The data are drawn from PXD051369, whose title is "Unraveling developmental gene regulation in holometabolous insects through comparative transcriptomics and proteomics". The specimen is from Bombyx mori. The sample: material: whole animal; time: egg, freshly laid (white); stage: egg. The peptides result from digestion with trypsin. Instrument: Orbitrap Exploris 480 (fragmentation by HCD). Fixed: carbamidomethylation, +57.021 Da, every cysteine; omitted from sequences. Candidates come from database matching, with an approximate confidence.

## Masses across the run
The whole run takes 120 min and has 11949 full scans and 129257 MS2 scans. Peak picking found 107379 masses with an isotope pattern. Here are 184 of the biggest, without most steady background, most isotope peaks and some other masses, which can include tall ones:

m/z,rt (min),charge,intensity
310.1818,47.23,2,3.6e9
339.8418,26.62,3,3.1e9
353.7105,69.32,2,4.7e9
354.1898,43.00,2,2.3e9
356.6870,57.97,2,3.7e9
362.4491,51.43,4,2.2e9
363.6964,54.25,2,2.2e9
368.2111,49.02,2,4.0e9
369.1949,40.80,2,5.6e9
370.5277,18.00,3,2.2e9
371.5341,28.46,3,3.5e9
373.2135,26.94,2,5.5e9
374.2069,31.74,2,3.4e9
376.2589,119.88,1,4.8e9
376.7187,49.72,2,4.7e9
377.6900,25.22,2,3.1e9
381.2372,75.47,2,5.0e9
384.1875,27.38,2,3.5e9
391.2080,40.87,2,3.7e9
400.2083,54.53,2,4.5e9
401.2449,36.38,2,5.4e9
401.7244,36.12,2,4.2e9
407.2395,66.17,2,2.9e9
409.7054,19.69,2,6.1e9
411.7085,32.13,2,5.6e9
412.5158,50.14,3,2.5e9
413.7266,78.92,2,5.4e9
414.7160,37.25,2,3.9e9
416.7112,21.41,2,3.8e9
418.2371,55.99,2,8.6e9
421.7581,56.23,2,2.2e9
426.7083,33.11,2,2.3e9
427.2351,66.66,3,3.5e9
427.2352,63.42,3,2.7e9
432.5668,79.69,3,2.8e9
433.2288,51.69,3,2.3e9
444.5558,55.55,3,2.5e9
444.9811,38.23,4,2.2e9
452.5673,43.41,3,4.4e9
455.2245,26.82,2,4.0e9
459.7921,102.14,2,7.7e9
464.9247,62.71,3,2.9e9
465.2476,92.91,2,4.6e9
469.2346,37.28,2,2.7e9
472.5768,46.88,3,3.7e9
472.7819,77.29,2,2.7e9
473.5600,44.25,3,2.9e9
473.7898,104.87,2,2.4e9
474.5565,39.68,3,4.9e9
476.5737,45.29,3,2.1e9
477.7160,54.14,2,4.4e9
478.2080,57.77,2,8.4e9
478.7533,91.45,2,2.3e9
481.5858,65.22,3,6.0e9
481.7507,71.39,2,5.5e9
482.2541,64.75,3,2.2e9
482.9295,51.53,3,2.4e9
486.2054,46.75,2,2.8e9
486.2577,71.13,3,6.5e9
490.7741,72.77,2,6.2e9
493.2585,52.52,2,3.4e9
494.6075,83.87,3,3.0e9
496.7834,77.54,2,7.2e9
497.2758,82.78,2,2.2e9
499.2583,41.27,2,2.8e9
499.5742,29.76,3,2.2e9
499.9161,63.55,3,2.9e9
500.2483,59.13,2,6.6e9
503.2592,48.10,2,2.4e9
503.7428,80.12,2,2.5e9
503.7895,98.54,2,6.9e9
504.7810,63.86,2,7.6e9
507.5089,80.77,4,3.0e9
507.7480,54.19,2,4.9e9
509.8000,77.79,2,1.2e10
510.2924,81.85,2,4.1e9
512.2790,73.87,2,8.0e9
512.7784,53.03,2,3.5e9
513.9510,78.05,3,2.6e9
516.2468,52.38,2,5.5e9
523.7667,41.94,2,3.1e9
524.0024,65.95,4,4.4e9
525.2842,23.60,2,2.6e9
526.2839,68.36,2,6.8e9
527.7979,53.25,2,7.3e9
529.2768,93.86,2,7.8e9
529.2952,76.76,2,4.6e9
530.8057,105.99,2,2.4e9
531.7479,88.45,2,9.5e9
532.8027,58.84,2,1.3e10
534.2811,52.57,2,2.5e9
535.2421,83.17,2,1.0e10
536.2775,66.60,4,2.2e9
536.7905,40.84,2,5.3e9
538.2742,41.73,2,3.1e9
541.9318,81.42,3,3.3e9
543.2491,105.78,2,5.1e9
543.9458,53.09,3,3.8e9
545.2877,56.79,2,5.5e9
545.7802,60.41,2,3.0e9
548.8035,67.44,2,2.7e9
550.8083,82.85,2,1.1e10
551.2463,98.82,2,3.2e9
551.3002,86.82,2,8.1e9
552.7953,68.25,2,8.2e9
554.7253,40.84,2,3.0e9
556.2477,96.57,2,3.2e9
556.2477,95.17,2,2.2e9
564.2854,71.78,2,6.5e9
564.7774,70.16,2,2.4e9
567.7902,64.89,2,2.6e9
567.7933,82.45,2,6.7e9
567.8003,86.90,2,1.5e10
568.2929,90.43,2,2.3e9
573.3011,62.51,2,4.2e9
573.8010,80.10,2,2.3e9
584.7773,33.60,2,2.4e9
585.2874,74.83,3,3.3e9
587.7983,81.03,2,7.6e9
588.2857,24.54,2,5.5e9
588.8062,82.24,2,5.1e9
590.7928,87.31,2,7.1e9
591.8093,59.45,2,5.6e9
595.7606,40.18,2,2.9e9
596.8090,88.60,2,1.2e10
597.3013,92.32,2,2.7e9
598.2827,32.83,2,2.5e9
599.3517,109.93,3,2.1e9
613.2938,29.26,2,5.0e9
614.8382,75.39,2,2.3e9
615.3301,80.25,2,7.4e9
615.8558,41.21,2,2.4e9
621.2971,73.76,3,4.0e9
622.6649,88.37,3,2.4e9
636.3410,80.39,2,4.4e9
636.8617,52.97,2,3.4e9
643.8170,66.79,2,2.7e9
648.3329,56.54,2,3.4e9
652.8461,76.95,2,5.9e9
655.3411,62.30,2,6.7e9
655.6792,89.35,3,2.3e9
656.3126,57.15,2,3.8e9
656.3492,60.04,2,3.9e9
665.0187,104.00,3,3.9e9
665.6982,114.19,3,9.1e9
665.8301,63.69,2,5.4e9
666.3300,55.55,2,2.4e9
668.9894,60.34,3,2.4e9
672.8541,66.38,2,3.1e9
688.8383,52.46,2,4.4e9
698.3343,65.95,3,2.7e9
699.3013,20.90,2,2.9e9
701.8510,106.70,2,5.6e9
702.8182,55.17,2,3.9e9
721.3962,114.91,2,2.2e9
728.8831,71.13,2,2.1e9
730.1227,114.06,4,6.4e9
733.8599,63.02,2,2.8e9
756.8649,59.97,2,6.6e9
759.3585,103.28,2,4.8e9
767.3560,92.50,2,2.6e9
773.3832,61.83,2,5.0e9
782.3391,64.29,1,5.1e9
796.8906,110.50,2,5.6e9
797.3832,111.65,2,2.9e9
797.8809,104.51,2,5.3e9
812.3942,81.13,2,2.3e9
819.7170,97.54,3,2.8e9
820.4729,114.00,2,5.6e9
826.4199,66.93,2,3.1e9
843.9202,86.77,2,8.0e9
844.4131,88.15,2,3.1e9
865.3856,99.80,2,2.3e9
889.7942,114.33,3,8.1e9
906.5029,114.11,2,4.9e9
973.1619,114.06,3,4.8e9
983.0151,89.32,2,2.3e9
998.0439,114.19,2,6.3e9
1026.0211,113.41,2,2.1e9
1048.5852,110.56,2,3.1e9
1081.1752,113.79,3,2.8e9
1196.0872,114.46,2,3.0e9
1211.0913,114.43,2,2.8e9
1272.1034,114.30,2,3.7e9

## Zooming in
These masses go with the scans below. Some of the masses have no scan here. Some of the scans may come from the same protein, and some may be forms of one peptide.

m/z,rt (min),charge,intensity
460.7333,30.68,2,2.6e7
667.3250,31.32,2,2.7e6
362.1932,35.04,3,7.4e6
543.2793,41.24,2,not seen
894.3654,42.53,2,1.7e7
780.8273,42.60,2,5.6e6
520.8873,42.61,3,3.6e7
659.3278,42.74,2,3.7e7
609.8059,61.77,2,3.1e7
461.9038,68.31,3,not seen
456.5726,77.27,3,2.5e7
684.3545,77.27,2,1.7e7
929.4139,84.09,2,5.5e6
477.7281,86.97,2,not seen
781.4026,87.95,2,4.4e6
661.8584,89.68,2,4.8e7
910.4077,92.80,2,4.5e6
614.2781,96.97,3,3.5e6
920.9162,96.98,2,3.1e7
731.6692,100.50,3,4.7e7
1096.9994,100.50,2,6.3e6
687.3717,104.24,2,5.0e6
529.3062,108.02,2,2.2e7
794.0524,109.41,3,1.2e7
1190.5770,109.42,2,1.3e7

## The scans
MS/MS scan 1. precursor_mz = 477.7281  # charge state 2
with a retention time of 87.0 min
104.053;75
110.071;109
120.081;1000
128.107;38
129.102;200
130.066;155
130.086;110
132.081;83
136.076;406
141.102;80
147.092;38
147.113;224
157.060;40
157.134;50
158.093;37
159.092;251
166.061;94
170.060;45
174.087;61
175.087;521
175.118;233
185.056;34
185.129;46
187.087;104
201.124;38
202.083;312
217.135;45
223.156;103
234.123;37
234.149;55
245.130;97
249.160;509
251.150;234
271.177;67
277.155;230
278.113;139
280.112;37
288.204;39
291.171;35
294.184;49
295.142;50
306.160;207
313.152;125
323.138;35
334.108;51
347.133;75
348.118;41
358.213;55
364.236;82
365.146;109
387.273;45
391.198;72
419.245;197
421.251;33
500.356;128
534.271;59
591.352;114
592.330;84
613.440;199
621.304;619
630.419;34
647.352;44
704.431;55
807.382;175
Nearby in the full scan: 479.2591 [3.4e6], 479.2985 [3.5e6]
Matches:
* FWSDMLR, probability 99%
Protein: Charged multivesicular body protein 7 (A0A8R2R7S8)
Annotation: 104.053 immonium M; 120.081 immonium F; 158.093 y1-NH3; 159.092 immonium W; 175.118 y1; 271.177 y2-NH3; 288.204 y2; 306.160 a2; 334.108 internal-SDM; 419.245 y3; 534.271 y4; 621.304 y5; 807.382 y6

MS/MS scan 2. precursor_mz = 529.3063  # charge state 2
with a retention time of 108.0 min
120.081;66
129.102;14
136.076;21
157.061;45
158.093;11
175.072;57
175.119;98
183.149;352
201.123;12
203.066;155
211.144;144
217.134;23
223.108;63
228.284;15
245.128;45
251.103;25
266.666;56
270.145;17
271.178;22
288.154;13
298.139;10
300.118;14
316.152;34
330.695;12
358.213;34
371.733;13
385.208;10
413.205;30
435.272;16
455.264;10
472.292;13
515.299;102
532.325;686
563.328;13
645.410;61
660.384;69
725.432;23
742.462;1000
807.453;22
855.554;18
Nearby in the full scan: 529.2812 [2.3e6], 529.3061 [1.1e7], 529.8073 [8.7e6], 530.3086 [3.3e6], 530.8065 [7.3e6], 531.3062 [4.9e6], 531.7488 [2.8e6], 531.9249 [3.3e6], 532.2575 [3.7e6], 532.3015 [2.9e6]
Matches:
* SDIPIPFLR, probability 99%
Protein: Importin subunit alpha (732872, Q1HQC3)
Annotation: 120.081 immonium F; 158.093 y1-NH3; 175.072 a2; 175.119 y1; 183.149 internal-IP-CO; 203.066 b2; 211.144 internal-IP; 217.134 internal-PF-CO; 245.128 internal-PF; 266.666 y4^2+; 271.178 y2-NH3; 288.154 a3; 298.139 b3-H2O; 316.152 b3; 358.213 internal-IPF; 371.733 y6^2+; 385.208 a4; 413.205 b4; 435.272 y3; 455.264 internal-PIPF; 515.299 y4-NH3; 532.325 y4; 645.410 y5; 725.432 y6-NH3; 742.462 y6; 855.554 y7

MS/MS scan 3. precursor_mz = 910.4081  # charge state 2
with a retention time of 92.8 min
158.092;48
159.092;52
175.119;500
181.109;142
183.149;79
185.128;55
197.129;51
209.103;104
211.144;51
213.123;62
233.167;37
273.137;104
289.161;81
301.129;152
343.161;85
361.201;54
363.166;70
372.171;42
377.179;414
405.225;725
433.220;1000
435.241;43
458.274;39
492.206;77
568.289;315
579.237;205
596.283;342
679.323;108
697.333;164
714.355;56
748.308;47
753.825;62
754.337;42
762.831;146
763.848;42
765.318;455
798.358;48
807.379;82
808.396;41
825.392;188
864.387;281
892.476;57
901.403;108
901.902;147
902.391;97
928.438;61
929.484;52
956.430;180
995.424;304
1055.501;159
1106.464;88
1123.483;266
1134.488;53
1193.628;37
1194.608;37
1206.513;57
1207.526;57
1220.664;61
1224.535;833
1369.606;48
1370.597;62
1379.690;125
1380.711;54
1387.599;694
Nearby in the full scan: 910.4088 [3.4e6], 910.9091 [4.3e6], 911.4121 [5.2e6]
Matches:
* (-17.03)-QIAHYTQMVWSDSDR, probability 99%
Protein: SCP-related protein (733073, Q152R4)
Annotation: 158.092 y1-NH3; 159.092 immonium W; 175.119 y1; 181.109 internal-AH-CO; 185.128 internal-IA; 197.129 a2; 209.103 internal-AH; 273.137 internal-HY-CO; 301.129 internal-HY; 377.179 y3; 405.225 a4; 433.220 b4; 492.206 y4; 568.289 a5; 579.237 y5; 596.283 b5; 679.323 b6-H2O; 697.333 b6; 753.825 y12-H2O^2+; 762.831 y12^2+; 765.318 y6; 798.358 y13^2+; 807.379 b7-H2O; 825.392 b7; 864.387 y7; 901.403 parent-H2O^2+; 901.902 parent-NH3^2+; 928.438 a8; 956.430 b8; 995.424 y8; 1055.501 b9; 1106.464 y9-NH3; 1123.483 y9; 1206.513 y10-H2O; 1207.526 y10-H2O isotope; 1224.535 y10; 1387.599 y11

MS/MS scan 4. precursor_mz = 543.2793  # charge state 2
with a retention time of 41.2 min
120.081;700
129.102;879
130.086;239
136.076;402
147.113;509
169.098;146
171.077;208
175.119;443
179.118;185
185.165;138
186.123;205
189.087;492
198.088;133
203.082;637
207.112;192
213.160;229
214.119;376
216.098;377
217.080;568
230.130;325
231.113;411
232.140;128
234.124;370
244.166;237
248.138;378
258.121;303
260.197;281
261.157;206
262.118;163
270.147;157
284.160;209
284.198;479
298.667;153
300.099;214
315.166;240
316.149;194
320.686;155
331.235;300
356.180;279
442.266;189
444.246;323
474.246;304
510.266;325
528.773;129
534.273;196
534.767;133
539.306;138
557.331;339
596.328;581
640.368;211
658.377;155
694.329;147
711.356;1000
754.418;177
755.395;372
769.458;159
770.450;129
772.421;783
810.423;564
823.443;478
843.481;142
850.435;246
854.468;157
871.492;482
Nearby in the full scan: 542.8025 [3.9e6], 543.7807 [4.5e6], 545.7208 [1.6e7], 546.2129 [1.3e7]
Matches:
* QFVN(+0.98)GHNLR, probability 99%
Protein: SCP-related protein (733073, Q152R4)
Annotation: 120.081 immonium F; 175.119 y1; 248.138 a2; 258.121 b2-H2O; 298.667 y5^2+; 356.180 y6^2+; 534.273 parent-H2O^2+; 534.767 parent-NH3^2+; 539.306 y4; 596.328 y5; 694.329 y6-NH3; 711.356 y6; 810.423 y7

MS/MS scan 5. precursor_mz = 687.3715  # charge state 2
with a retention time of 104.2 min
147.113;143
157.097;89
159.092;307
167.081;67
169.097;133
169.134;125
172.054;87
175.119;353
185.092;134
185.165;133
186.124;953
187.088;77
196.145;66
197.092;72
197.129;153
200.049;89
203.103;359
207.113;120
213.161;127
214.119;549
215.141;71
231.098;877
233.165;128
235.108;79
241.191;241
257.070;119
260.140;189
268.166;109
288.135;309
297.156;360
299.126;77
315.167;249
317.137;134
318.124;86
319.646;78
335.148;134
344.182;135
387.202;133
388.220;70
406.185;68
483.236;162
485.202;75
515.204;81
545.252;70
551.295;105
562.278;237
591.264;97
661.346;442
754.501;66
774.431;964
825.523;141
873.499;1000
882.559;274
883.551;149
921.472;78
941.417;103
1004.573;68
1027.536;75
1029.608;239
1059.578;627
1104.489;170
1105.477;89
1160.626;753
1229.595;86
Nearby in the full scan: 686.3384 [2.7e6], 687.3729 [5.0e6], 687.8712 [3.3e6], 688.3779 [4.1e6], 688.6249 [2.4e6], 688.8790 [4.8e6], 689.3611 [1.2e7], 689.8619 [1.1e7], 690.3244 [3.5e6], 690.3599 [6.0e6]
Matches:
* NVTWVIVNLCR, probability 99%
Protein: Importin subunit alpha (732872, Q1HQC3)
Annotation: 159.092 immonium W; 175.119 y1; 185.165 internal-VI-CO; 186.124 a2; 197.092 b2-NH3; 213.161 internal-VI; 214.119 b2; 260.140 internal-TW-CO; 288.135 internal-TW; 297.156 b3-H2O; 315.167 b3; 317.137 y2-H2O; 318.124 y2-NH3; 335.148 y2; 387.202 internal-VTW; 483.236 b4-H2O; 545.252 y4-NH3; 562.278 y4; 661.346 y5; 774.431 y6; 873.499 y7; 1059.578 y8; 1160.626 y9

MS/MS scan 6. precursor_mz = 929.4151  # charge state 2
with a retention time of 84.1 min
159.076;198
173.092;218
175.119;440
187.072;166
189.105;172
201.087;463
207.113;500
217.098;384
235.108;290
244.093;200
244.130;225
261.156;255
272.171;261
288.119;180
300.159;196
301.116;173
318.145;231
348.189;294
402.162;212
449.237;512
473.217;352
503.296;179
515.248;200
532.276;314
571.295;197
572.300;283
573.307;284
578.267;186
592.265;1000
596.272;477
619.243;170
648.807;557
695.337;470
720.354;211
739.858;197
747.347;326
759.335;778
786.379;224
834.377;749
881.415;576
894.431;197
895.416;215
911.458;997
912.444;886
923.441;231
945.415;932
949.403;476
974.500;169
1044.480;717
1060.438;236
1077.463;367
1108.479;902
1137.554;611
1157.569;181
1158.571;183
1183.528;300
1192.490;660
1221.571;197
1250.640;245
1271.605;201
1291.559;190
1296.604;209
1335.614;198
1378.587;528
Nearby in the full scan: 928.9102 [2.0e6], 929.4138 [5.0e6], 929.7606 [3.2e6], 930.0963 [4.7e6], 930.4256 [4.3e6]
Matches:
* FSTGENLYWYM(+15.99)TSNK at M+1, probability 99%
Protein: SCP-related protein (733073, Q152R4)
Annotation: 207.113 a2; 217.098 b2-H2O; 235.108 b2; 244.130 y2-NH3; 261.156 y2; 288.119 internal-TGE; 301.116 internal-GEN; 318.145 b3-H2O; 348.189 y3; 402.162 internal-TGEN; 449.237 y4; 532.276 y5-CH4SO; 578.267 y5-H2O; 596.272 y5; 619.243 b6-NH3; 695.337 y6-CH4SO; 759.335 y6; 881.415 y7-CH4SO; 945.415 y7; 1044.480 y8-CH4SO; 1108.479 y8; 1157.569 y9-CH4SO; 1158.571 y9-CH4SO isotope; 1221.571 y9; 1271.605 y10-CH4SO; 1335.614 y10

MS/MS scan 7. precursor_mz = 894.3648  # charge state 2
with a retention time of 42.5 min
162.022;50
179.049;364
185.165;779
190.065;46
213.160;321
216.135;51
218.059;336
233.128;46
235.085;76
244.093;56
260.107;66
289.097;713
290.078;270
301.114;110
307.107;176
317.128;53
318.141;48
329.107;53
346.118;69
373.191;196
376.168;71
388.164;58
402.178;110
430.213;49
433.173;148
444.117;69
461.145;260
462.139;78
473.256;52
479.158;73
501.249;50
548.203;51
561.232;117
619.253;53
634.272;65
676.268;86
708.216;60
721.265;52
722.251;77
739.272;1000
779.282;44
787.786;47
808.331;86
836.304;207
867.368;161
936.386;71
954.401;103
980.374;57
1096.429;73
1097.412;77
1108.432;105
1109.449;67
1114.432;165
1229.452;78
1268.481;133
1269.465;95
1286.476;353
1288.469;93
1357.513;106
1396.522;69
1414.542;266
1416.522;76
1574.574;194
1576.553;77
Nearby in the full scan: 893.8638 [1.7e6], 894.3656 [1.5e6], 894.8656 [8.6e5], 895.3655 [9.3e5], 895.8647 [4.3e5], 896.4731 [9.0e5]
Matches:
* LVCGAGDCSKPYGDQC at M+1, probability 99%
Protein: SCP-related protein (733073, Q152R4)
Annotation: 179.049 y1; 185.165 a2; 190.065 internal-CG-CO; 213.160 b2; 216.135 internal-SK; 218.059 internal-CG; 244.093 internal-DQ; 260.107 internal-VC; 289.097 y2-H2O; 290.078 y2-NH3; 301.114 internal-GDQ; 307.107 y2; 317.128 internal-VCG; 346.118 internal-CGAG; 373.191 b3; 376.168 internal-CSK; 388.164 internal-VCGA; 430.213 b4; 433.173 internal-PYGD; 461.145 y4-H2O; 473.256 a5; 479.158 y4; 501.249 b5; 561.232 internal-PYGDQ; 721.265 y6-H2O; 722.251 y6-NH3; 739.272 y6; 779.282 y14-NH3^2+; 787.786 y14^2+; 867.368 y7; 936.386 y8-H2O; 954.401 y8; 1096.429 y9-H2O; 1097.412 y9-NH3; 1114.432 y9; 1229.452 y10; 1269.465 y11-NH3; 1286.476 y11; 1357.513 y12; 1396.522 y13-H2O; 1414.542 y13; 1574.574 y14

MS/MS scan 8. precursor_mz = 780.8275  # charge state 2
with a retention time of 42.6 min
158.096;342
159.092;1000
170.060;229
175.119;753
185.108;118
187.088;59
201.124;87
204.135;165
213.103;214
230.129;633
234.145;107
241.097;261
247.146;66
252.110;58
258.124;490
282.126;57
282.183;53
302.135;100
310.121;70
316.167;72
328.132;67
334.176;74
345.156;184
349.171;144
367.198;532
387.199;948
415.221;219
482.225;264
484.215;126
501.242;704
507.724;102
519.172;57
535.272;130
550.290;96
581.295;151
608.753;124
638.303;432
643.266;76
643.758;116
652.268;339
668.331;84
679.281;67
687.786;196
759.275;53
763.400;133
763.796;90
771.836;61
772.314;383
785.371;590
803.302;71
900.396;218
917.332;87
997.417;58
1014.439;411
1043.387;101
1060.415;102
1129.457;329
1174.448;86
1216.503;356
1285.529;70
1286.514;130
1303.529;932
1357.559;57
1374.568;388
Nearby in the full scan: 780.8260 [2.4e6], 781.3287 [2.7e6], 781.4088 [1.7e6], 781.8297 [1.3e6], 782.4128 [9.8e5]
Matches:
* WASSDNDFHNPDR, probability 99%
Protein: SCP-related protein (733073, Q152R4)
Annotation: 159.092 immonium W; 175.119 y1; 230.129 a2; 252.110 internal-HN; 258.124 b2; 345.156 b3; 387.199 y3; 484.215 y4-NH3; 501.242 y4; 507.724 y8^2+; 608.753 y10^2+; 638.303 y5; 643.266 y11-H2O^2+; 643.758 y11-NH3^2+; 652.268 y11^2+; 687.786 y12^2+; 772.314 parent-NH3^2+; 785.371 y6; 900.396 y7; 997.417 y8-NH3; 1014.439 y8; 1043.387 b9-NH3; 1060.415 b9; 1129.457 y9; 1174.448 b10; 1216.503 y10; 1285.529 y11-H2O; 1286.514 y11-NH3; 1303.529 y11; 1374.568 y12

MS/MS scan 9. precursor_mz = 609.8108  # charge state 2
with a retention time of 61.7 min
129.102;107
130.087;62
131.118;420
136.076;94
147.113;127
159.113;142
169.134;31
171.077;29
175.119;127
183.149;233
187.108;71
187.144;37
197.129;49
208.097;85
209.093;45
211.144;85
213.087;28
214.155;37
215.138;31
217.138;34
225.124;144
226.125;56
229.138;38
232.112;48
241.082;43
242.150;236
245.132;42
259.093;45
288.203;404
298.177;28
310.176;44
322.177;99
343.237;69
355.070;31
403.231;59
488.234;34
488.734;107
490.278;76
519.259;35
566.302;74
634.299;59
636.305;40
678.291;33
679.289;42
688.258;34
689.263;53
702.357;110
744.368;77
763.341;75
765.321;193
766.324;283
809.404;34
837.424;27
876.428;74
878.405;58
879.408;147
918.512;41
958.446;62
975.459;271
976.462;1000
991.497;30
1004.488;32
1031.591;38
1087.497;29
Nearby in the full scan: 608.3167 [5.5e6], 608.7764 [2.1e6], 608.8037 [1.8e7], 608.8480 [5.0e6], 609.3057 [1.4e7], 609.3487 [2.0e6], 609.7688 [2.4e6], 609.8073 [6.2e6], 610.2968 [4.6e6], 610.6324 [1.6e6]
Matches:
* LQPLSCDDIR at M+2, probability 90%
Protein: SCP-related protein (733073, Q152R4)
Annotation: 175.119 y1; 214.155 a2; 225.124 b2-NH3; 242.150 b2; 288.203 y2; 298.177 internal-PLS; 322.177 b3-NH3; 403.231 y3; 488.234 y8^2+; 488.734 y8^2+ isotope; 678.291 y5; 679.289 y5 isotope; 688.258 internal-PLSCDD; 689.263 internal-PLSCDD isotope; 765.321 y6; 766.324 y6 isotope; 878.405 y7; 879.408 y7 isotope; 975.459 y8; 976.462 y8 isotope

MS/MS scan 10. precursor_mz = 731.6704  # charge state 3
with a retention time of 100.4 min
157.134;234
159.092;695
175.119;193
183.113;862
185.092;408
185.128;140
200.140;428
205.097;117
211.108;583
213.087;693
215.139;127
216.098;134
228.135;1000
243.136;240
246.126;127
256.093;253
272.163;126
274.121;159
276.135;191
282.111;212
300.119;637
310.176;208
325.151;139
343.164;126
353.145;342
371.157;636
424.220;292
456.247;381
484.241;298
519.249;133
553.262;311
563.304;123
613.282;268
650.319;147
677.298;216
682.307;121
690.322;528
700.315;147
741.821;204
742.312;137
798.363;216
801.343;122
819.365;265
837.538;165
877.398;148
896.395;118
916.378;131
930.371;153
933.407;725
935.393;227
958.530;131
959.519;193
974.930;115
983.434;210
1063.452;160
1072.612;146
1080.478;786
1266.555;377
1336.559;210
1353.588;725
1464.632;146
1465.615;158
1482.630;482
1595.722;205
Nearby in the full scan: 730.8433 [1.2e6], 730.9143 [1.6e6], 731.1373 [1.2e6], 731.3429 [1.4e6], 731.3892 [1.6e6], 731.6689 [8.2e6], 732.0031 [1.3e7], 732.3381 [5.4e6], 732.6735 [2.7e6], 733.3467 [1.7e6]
Matches:
* INPDSALESWFNEHENYK, probability 99%
Protein: SCP-related protein (733073, Q152R4)
Annotation: 157.134 internal-AL-CO; 159.092 immonium W; 185.092 internal-PD-CO; 185.128 internal-AL; 200.140 a2; 211.108 b2-NH3; 213.087 internal-PD; 215.139 internal-LE-CO; 228.135 b2; 243.136 internal-LE; 246.126 internal-SW-CO; 272.163 internal-SAL; 274.121 internal-SW; 282.111 internal-PDS-H2O; 300.119 internal-PDS; 310.176 y2; 371.157 internal-PDSA; 424.220 y3; 484.241 internal-PDSAL; 553.262 y4; 613.282 internal-PDSALE; 677.298 y10^2+; 690.322 y5; 741.821 y11^2+; 798.363 y12^2+; 819.365 y6; 877.398 y14^2+; 916.378 y7-NH3; 933.407 y7; 974.930 y16-NH3^2+; 983.434 y16^2+; 1063.452 y8-NH3; 1080.478 y8; 1266.555 y9; 1336.559 y10-NH3; 1353.588 y10; 1464.632 y11-H2O; 1465.615 y11-NH3; 1482.630 y11; 1595.722 y12

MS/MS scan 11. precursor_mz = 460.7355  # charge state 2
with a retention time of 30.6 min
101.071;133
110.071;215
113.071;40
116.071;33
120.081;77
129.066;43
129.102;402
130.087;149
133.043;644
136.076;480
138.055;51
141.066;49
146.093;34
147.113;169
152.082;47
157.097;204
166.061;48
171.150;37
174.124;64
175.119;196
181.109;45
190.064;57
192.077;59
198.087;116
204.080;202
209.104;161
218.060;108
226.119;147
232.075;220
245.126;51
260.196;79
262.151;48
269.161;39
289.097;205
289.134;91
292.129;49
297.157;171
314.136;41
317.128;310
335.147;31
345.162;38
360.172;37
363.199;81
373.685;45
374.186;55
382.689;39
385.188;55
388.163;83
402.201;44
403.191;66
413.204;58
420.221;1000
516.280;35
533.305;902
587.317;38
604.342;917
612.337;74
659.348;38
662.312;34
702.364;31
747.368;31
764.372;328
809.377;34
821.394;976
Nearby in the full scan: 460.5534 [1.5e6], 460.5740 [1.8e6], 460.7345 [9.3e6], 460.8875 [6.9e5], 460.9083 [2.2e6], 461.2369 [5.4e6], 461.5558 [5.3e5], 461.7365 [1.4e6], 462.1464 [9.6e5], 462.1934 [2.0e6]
Matches:
* VGCAIGTSR, probability 99%
Protein: SCP-related protein (733073, Q152R4)
Annotation: 129.102 a2; 133.043 immonium C(cam); 157.097 b2; 175.119 y1; 190.064 internal-GC-CO; 204.080 internal-CA-CO; 218.060 internal-GC; 232.075 internal-CA; 245.126 y2-NH3; 262.151 y2; 289.097 internal-GCA; 289.134 a3; 317.128 b3; 345.162 internal-CAI; 360.172 a4; 363.199 y3; 373.685 y7-H2O^2+; 382.689 y7^2+; 388.163 b4; 403.191 y4-NH3; 420.221 y4; 516.280 y5-NH3; 533.305 y5; 587.317 y6-NH3; 604.342 y6; 764.372 y7; 821.394 y8

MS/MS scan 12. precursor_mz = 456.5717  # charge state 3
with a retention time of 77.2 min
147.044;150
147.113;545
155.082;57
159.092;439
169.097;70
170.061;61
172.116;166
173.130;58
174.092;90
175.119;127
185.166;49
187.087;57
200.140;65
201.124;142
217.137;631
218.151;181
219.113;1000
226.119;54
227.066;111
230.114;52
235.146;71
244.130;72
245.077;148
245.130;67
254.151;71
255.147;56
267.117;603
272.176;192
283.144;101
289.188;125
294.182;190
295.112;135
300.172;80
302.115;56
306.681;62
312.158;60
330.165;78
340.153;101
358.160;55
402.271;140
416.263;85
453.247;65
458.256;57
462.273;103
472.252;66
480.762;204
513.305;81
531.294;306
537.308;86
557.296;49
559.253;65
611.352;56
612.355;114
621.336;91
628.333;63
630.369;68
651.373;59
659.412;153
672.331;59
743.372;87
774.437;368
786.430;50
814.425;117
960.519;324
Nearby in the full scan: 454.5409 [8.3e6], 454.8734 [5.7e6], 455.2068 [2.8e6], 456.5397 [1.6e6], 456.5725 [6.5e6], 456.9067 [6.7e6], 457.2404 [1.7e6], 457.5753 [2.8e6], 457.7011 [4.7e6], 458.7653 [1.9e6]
Matches:
* YMIWDKELAAK, probability 99%
Protein: SCP-related protein (733073, Q152R4)
Annotation: 147.113 y1; 159.092 immonium W; 200.140 y2-H2O; 201.124 y2-NH3; 218.151 y2; 267.117 a2; 289.188 y3; 295.112 b2; 402.271 y4; 472.252 y8-NH3^2+; 480.762 y8^2+; 513.305 y5-H2O; 537.308 y9^2+; 559.253 internal-WDKE; 659.412 y6; 774.437 y7; 960.519 y8

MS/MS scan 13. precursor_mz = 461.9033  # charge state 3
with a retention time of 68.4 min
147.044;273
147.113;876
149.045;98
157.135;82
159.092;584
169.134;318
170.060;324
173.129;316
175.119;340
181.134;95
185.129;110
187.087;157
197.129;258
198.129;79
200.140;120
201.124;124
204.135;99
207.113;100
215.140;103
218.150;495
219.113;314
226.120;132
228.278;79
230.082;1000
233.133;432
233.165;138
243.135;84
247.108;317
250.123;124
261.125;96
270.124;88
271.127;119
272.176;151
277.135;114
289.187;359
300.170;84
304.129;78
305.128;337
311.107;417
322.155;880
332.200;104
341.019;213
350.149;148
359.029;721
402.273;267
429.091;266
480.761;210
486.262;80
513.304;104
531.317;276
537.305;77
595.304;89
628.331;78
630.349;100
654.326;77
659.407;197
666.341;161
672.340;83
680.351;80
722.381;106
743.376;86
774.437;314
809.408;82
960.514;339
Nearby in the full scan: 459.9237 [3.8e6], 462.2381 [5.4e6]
Compared with scan 12, this peptide measures about 15.99 Da heavier. The peaks in common include that scan's y2, y3, y4, y6, y7, y8, y8^2+ and y9^2+. Shifted by that mass: that scan's b2 to 311.107.
Matches:
* YM(+15.99)IWDKELAAK, probability 99%
Protein: SCP-related protein (733073, Q152R4)
Annotation: 147.113 y1; 159.092 immonium W; 200.140 y2-H2O; 201.124 y2-NH3; 218.150 y2; 247.108 b2-CH4SO; 289.187 y3; 311.107 b2; 402.273 y4; 480.761 y8^2+; 513.304 y5-H2O; 531.317 y5; 537.305 y9^2+; 659.407 y6; 774.437 y7; 960.514 y8

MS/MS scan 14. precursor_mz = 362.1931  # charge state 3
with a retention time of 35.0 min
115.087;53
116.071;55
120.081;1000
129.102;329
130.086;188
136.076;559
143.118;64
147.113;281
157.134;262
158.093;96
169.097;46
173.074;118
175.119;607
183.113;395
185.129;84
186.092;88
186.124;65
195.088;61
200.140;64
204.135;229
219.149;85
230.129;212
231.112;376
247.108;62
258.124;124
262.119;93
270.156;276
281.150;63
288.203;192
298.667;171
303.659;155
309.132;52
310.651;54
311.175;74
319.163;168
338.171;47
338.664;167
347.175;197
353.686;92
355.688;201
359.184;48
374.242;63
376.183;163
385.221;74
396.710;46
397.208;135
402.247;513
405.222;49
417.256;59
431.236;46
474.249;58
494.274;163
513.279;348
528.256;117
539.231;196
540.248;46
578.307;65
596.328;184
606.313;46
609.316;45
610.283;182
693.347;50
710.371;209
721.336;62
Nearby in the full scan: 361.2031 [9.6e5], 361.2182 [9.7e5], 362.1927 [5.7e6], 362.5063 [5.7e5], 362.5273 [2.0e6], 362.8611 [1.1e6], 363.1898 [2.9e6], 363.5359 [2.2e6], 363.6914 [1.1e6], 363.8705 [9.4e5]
Relative to scan 4, the neutral mass is about 0.99 Da lighter. Recurring here: that scan's y1, y5 and y5^2+. Moved by the same mass, divided by the ion's charge: scan 4's y6 to 710.371, y6^2+ to 355.688.
Matches:
* QFVNGHNLR, probability 99%
Protein: SCP-related protein (733073, Q152R4)
Annotation: 120.081 immonium F; 158.093 y1-NH3; 175.119 y1; 258.124 b2-H2O; 270.156 y4^2+; 288.203 y2; 298.667 y5^2+; 309.132 internal-NGH; 347.175 y6-NH3^2+; 355.688 y6^2+; 385.221 y3-NH3; 396.710 y7-NH3^2+; 402.247 y3; 405.222 y7^2+; 528.256 b5-H2O; 596.328 y5; 693.347 y6-NH3; 710.371 y6

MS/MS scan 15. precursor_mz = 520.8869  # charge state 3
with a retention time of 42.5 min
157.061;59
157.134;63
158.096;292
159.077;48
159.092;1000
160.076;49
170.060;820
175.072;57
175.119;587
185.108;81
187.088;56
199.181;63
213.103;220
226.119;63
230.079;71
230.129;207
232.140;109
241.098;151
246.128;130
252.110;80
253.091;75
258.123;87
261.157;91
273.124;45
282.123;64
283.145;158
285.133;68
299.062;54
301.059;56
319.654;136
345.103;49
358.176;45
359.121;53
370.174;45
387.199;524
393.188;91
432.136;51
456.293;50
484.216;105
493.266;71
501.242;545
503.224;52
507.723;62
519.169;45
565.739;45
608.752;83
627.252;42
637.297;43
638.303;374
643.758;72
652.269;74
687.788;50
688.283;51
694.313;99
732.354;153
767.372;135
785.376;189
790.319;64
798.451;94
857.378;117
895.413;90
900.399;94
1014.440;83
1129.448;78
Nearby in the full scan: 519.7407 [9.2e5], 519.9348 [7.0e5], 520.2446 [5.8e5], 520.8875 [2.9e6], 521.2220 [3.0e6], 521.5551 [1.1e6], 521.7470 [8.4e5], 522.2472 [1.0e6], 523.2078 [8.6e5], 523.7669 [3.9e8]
The same neutral mass as scan 8, at another charge and at about the same time. The peaks in common include scan 8's y5, y6, y7, y8, y8^2+, y10^2+, y11^2+ and y12^2+.
Matches:
* WASSDNDFHNPDR, probability 99%
Protein: SCP-related protein (733073, Q152R4)
Annotation: 157.061 internal-SS-H2O; 159.077 internal-AS; 159.092 immonium W; 175.072 internal-SS; 175.119 y1; 230.079 internal-DN; 230.129 a2; 252.110 internal-HN; 258.123 b2; 285.133 internal-FH; 319.654 y5^2+; 345.103 internal-DND; 370.174 y3-NH3; 387.199 y3; 393.188 y6^2+; 432.136 internal-SDND; 484.216 y4-NH3; 501.242 y4; 507.723 y8^2+; 608.752 y10^2+; 627.252 b11-H2O^2+; 638.303 y5; 643.758 y11-NH3^2+; 652.269 y11^2+; 687.788 y12^2+; 688.283 y12^2+ isotope; 785.376 y6; 900.399 y7; 1014.440 y8

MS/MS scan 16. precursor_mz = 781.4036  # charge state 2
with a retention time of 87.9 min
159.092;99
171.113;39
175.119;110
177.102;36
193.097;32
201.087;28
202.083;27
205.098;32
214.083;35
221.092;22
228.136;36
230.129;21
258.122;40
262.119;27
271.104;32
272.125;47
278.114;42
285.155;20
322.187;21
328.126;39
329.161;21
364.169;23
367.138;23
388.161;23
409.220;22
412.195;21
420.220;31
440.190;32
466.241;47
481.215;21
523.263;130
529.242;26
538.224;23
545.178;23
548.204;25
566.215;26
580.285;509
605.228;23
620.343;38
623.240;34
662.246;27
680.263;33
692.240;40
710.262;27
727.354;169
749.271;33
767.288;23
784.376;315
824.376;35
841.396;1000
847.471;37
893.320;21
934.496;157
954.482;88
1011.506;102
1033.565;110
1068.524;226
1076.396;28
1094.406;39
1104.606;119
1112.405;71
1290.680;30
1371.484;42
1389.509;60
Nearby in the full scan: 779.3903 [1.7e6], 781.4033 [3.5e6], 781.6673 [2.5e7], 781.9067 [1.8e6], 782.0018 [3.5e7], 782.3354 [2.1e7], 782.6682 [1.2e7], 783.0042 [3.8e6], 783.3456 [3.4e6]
Matches:
* EAAWAVSNLSISGTR, probability 99%
Protein: Importin subunit alpha (732872, Q1HQC3)
Annotation: 159.092 immonium W; 175.119 y1; 201.087 b2; 272.125 b3; 329.161 internal-AAW; 420.220 y4; 440.190 b4-H2O; 529.242 b5; 620.343 y6; 847.471 y8; 934.496 y9; 1033.565 y10; 1104.606 y11; 1290.680 y12

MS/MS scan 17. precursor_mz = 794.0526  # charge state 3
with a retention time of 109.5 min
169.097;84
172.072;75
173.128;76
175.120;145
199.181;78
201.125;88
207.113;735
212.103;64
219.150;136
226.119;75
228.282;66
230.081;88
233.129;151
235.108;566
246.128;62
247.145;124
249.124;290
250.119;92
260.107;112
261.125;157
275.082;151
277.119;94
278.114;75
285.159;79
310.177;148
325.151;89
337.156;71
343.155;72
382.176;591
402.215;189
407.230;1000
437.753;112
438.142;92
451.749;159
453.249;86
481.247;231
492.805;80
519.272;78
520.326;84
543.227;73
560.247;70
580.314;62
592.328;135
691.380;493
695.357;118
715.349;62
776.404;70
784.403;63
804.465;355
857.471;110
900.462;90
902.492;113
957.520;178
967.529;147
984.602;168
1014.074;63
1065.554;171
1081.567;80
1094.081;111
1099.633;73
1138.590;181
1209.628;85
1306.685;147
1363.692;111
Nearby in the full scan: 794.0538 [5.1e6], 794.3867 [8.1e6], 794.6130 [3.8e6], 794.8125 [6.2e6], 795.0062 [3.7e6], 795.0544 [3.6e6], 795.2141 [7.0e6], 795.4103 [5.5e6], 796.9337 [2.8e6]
Matches:
* SFFVVCNYGPAGNYLGNIPYK, probability 99%
Protein: SCP-related protein (733073, Q152R4)
Annotation: 169.097 internal-PA; 172.072 internal-GN; 207.113 a2; 219.150 internal-FV-CO; 226.119 internal-GPA; 233.129 internal-PY-CO; 235.108 b2; 247.145 internal-FV; 250.119 internal-NY-CO; 260.107 internal-VC; 261.125 internal-PY; 275.082 internal-CN; 278.114 internal-NY; 285.159 internal-LGN; 310.177 y2; 382.176 b3; 407.230 y3; 438.142 internal-CNY; 453.249 a4; 481.247 b4; 580.314 b5; 691.380 y6; 804.465 y7; 967.529 y8; 1081.567 y9; 1138.590 y10; 1209.628 y11; 1306.685 y12; 1363.692 y13

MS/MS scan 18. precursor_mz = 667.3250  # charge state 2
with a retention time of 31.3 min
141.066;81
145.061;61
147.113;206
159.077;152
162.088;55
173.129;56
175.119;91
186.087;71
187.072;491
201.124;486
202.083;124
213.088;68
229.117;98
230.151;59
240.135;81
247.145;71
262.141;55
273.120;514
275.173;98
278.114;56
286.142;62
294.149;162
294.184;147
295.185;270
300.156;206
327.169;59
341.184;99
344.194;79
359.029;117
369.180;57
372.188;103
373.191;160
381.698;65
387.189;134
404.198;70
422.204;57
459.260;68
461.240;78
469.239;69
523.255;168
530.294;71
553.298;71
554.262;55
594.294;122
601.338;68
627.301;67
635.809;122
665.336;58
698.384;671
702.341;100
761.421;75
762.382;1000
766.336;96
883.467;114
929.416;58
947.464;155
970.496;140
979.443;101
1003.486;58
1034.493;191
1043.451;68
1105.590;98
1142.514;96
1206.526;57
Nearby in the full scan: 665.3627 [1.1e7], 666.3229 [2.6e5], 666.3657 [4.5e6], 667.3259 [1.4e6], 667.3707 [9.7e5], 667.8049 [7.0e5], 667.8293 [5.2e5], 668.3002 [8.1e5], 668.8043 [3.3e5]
Matches:
* GEISGQPAATQM(+15.99)K, probability 99%
Protein: SCP-related protein (733073, Q152R4)
Annotation: 147.113 y1; 159.077 a2; 187.072 b2; 230.151 y2-CH4SO; 240.135 internal-PAA; 273.120 internal-SGQ; 294.149 y2; 300.156 b3; 341.184 internal-PAAT; 369.180 b4-H2O; 372.188 internal-AATQ; 381.698 y7^2+; 387.189 b4; 404.198 y3-H2O; 422.204 y3; 459.260 y4-CH4SO; 469.239 internal-PAATQ; 523.255 y4; 530.294 y5-CH4SO; 554.262 b6-H2O; 594.294 y5; 665.336 y6; 698.384 y7-CH4SO; 762.382 y7; 883.467 y9-CH4SO; 947.464 y9; 970.496 y10-CH4SO; 1034.493 y10

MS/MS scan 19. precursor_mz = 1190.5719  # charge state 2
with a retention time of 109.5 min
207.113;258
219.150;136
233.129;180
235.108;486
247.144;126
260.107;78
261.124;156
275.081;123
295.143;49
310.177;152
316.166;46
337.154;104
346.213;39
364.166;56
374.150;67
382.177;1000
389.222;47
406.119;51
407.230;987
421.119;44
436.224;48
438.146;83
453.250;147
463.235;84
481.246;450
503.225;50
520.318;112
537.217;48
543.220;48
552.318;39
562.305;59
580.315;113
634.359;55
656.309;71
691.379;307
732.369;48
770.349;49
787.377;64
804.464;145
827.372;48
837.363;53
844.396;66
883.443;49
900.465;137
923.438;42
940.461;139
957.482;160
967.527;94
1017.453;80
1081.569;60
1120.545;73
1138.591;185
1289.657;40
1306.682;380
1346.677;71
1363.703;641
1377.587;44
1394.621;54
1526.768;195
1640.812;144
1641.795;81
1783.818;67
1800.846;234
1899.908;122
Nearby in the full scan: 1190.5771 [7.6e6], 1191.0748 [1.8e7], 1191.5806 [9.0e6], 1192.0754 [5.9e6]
The same neutral mass as scan 17, at another charge and at about the same time. The peaks in common include that scan's y3, y6, y7, y8, y9, y10, y12 and y13.
Matches:
* SFFVVCNYGPAGNYLGNIPYK, probability 99%
Protein: SCP-related protein (733073, Q152R4)
Annotation: 207.113 a2; 219.150 internal-FV-CO; 233.129 internal-PY-CO; 235.108 b2; 247.144 internal-FV; 260.107 internal-VC; 261.124 internal-PY; 275.081 internal-CN; 295.143 internal-FF; 310.177 y2; 346.213 internal-FVV; 364.166 b3-H2O; 374.150 internal-VCN; 382.177 b3; 389.222 y3-H2O; 407.230 y3; 438.146 internal-CNY; 453.250 a4; 463.235 b4-H2O; 481.246 b4; 503.225 internal-PAGNY; 520.318 y4; 537.217 internal-VCNY; 552.318 a5; 562.305 b5-H2O; 580.315 b5; 634.359 y5; 691.379 y6; 804.464 y7; 837.363 b7-NH3; 967.527 y8; 1017.453 b8; 1081.569 y9; 1138.591 y10; 1289.657 y12-NH3; 1306.682 y12; 1346.677 y13-NH3; 1363.703 y13; 1526.768 y14; 1640.812 y15; 1783.818 y16-NH3; 1800.846 y16; 1899.908 y17

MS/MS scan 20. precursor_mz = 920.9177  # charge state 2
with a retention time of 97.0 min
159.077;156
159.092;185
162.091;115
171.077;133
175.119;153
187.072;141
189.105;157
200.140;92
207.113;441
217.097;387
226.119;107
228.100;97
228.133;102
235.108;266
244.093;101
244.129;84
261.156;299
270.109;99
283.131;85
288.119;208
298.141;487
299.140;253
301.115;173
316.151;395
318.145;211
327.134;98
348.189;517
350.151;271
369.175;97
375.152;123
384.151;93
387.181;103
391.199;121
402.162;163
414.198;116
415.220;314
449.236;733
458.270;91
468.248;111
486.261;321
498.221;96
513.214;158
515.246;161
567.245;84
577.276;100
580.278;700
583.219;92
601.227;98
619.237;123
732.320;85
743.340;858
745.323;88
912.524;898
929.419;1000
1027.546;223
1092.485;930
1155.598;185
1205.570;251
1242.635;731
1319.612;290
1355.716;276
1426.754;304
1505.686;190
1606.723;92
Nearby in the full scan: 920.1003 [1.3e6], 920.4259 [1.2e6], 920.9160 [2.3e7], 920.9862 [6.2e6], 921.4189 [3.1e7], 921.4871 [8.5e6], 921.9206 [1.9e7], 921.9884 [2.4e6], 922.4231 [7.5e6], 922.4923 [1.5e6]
Matches:
* FSTGENLYWYMTSNK, probability 99%
Protein: SCP-related protein (733073, Q152R4)
Annotation: 159.077 internal-TG; 159.092 immonium W; 187.072 internal-GE; 200.140 internal-NL-CO; 207.113 a2; 217.097 b2-H2O; 228.133 internal-NL; 235.108 b2; 244.093 internal-EN; 244.129 y2-NH3; 261.156 y2; 270.109 internal-TGE-H2O; 288.119 internal-TGE; 301.115 internal-GEN; 318.145 b3-H2O; 348.189 y3; 350.151 internal-YW; 375.152 internal-STGE; 391.199 internal-NLY; 402.162 internal-TGEN; 414.198 internal-GENL; 449.236 y4; 513.214 internal-YWY; 577.276 internal-NLYW; 580.278 y5; 619.237 b6-NH3; 732.320 b7-NH3; 743.340 y6; 929.419 y7; 1092.485 y8; 1205.570 y9; 1319.612 y10; 1505.686 y12; 1606.723 y13

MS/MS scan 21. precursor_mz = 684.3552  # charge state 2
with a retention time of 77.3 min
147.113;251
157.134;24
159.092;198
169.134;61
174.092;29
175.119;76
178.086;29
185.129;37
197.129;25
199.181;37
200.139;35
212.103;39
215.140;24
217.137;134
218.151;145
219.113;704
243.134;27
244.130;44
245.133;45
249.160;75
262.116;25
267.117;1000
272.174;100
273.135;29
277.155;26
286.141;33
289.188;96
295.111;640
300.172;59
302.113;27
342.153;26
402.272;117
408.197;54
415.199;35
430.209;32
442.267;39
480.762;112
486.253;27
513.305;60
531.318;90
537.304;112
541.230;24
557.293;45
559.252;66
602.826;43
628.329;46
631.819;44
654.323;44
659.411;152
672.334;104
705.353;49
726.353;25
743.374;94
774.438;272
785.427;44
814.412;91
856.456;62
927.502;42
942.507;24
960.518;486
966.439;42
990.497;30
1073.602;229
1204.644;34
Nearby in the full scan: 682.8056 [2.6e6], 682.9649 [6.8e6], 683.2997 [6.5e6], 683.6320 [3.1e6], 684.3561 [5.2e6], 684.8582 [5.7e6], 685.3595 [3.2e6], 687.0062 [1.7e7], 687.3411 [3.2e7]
The same neutral mass as scan 12, in a different charge state and at about the same time. Shared peaks include scan 12's y2, y3, y4, y6, y7, y8, y8^2+ and y9^2+.
Matches:
* YMIWDKELAAK, probability 99%
Protein: SCP-related protein (733073, Q152R4)
Annotation: 147.113 y1; 157.134 internal-LA-CO; 159.092 immonium W; 185.129 internal-LA; 200.139 y2-H2O; 215.140 internal-EL-CO; 217.137 internal-MI-CO; 218.151 y2; 243.134 internal-EL; 244.130 internal-DK; 245.133 internal-MI; 267.117 a2; 272.174 internal-IW-CO; 289.188 y3; 295.111 b2; 300.172 internal-IW; 302.113 internal-WD; 402.272 y4; 408.197 b3; 415.199 internal-IWD; 430.209 internal-WDK; 442.267 internal-KELA; 480.762 y8^2+; 513.305 y5-H2O; 531.318 y5; 537.304 y9^2+; 559.252 internal-WDKE; 602.826 y10^2+; 659.411 y6; 774.438 y7; 942.507 y8-H2O; 960.518 y8; 966.439 b7; 1073.602 y9; 1204.644 y10

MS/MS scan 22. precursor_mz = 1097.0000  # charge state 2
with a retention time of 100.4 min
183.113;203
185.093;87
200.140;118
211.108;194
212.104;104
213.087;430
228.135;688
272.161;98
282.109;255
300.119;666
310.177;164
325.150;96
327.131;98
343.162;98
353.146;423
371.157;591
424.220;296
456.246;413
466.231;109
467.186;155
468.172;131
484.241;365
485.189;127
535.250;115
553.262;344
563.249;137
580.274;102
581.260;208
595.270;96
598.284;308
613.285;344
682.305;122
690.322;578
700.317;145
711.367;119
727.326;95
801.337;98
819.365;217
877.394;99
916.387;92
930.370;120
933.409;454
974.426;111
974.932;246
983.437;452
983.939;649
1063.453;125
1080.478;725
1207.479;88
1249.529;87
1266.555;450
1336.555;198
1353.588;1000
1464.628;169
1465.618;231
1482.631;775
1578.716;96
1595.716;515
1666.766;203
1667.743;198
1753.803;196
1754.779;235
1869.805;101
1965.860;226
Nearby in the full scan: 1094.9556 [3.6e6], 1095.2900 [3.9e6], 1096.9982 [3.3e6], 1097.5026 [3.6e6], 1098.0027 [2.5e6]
Same neutral mass as scan 10, at another charge and at about the same time. The peaks in common include that scan's y7, y8, y9, y10, y11, y12, y14^2+ and y16^2+.
Matches:
* INPDSALESWFNEHENYK, probability 99%
Protein: SCP-related protein (733073, Q152R4)
Annotation: 185.093 internal-PD-CO; 200.140 a2; 211.108 b2-NH3; 212.104 internal-NP; 213.087 internal-PD; 228.135 b2; 272.161 internal-SAL; 282.109 internal-PDS-H2O; 300.119 internal-PDS; 310.177 y2; 327.131 internal-NPD; 371.157 internal-PDSA; 424.220 y3; 484.241 internal-PDSAL; 535.250 y4-H2O; 553.262 y4; 580.274 b6-H2O; 581.260 b6-NH3; 598.284 b6; 613.285 internal-PDSALE; 690.322 y5; 711.367 b7; 819.365 y6; 877.394 y14^2+; 916.387 y7-NH3; 933.409 y7; 974.426 y16-H2O^2+; 974.932 y16-NH3^2+; 983.437 y16^2+; 983.939 y16^2+ isotope; 1063.453 y8-NH3; 1080.478 y8; 1249.529 y9-NH3; 1266.555 y9; 1336.555 y10-NH3; 1353.588 y10; 1464.628 y11-H2O; 1482.631 y11; 1595.716 y12; 1666.766 y13; 1965.860 y16

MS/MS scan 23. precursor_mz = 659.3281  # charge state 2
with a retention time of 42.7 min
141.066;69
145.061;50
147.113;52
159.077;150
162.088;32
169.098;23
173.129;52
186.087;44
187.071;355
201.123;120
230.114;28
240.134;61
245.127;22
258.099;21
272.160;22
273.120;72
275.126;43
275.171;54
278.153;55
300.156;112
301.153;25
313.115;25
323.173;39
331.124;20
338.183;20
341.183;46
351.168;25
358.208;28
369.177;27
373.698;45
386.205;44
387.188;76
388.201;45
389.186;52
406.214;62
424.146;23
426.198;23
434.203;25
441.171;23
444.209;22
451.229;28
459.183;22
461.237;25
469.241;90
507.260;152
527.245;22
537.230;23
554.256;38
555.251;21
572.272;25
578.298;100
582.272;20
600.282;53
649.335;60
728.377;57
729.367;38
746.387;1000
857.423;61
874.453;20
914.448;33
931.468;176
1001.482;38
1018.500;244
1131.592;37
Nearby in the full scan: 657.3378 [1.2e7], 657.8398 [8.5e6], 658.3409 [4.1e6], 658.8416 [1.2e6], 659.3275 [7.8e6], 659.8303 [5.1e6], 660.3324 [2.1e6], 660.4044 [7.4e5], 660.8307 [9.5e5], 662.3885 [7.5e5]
Relative to scan 18, this peptide measures about 15.99 Da lighter. Shared peaks include that scan's b2, b3, b4 and y1. Shifted by that mass: scan 18's y2 to 278.153, y3 to 406.214, y4 to 507.260, y5 to 578.298, y6 to 649.335.
Matches:
* GEISGQPAATQMK, probability 99%
Protein: SCP-related protein (733073, Q152R4)
Annotation: 145.061 internal-SG; 147.113 y1; 159.077 a2; 169.098 internal-PA; 173.129 internal-IS-CO; 186.087 internal-GQ; 187.071 b2; 201.123 internal-IS; 230.114 internal-TQ; 240.134 internal-PAA; 272.160 a3; 273.120 internal-SGQ; 278.153 y2; 300.156 b3; 301.153 internal-ATQ; 341.183 internal-PAAT; 369.177 b4-H2O; 373.698 y7^2+; 386.205 internal-ISGQ; 387.188 b4; 388.201 y3-H2O; 389.186 y3-NH3; 406.214 y3; 426.198 b5-H2O; 444.209 b5; 469.241 internal-PAATQ; 507.260 y4; 554.256 b6-H2O; 572.272 b6; 578.298 y5; 600.282 internal-PAATQM; 649.335 y6; 728.377 y7-H2O; 729.367 y7-NH3; 746.387 y7; 857.423 y8-NH3; 874.453 y8; 914.448 y9-NH3; 931.468 y9; 1001.482 y10-NH3; 1018.500 y10; 1131.592 y11

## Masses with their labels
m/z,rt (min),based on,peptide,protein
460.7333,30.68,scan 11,VGCAIGTSR,SCP-related protein (Q152R4)
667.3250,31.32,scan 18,GEISGQPAATQM(+15.99)K,SCP-related protein (Q152R4)
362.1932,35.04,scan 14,QFVNGHNLR,SCP-related protein (Q152R4)
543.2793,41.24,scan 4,QFVN(+0.98)GHNLR,SCP-related protein (Q152R4)
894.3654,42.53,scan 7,LVCGAGDCSKPYGDQC at M+1,SCP-related protein (Q152R4)
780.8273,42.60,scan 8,WASSDNDFHNPDR,SCP-related protein (Q152R4)
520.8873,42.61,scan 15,WASSDNDFHNPDR,SCP-related protein (Q152R4)
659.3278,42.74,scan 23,GEISGQPAATQMK,SCP-related protein (Q152R4)
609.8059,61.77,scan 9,LQPLSCDDIR at M+2,SCP-related protein (Q152R4)
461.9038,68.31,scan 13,YM(+15.99)IWDKELAAK,SCP-related protein (Q152R4)
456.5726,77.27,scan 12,YMIWDKELAAK,SCP-related protein (Q152R4)
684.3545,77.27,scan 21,YMIWDKELAAK,SCP-related protein (Q152R4)
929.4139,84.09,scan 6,FSTGENLYWYM(+15.99)TSNK at M+1,SCP-related protein (Q152R4)
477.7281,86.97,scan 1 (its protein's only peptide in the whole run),FWSDMLR,Charged multivesicular body protein 7 (A0A8R2R7S8) (rests on one peptide)
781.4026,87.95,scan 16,EAAWAVSNLSISGTR,Importin subunit alpha (Q1HQC3)
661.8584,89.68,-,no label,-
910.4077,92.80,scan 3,(-17.03)-QIAHYTQMVWSDSDR,SCP-related protein (Q152R4)
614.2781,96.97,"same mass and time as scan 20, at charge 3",FSTGENLYWYMTSNK,SCP-related protein (Q152R4)
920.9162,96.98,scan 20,FSTGENLYWYMTSNK,SCP-related protein (Q152R4)
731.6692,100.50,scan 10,INPDSALESWFNEHENYK,SCP-related protein (Q152R4)
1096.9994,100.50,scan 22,INPDSALESWFNEHENYK,SCP-related protein (Q152R4)
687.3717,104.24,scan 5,NVTWVIVNLCR,Importin subunit alpha (Q1HQC3)
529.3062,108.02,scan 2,SDIPIPFLR,Importin subunit alpha (Q1HQC3)
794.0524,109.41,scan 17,SFFVVCNYGPAGNYLGNIPYK,SCP-related protein (Q152R4)
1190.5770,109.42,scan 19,SFFVVCNYGPAGNYLGNIPYK,SCP-related protein (Q152R4)

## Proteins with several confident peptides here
- Scans 2, 5 and 16: 3 peptides of Importin subunit alpha (732872, Q1HQC3). These scans cover residues 207-226 and 384-398 of its 516 residues.
- Scans 3, 4, 6, 7, 8, 9, 10, 11, 12, 13, 14, 15, 17, 18, 19, 20, 21, 22 and 23: 11 peptides of SCP-related protein (733073, Q152R4). These scans cover residues 22-40, 47-70, 74-86, 93-107, 111-128, 144-167, 173-193 and 201-216 of its 216 residues.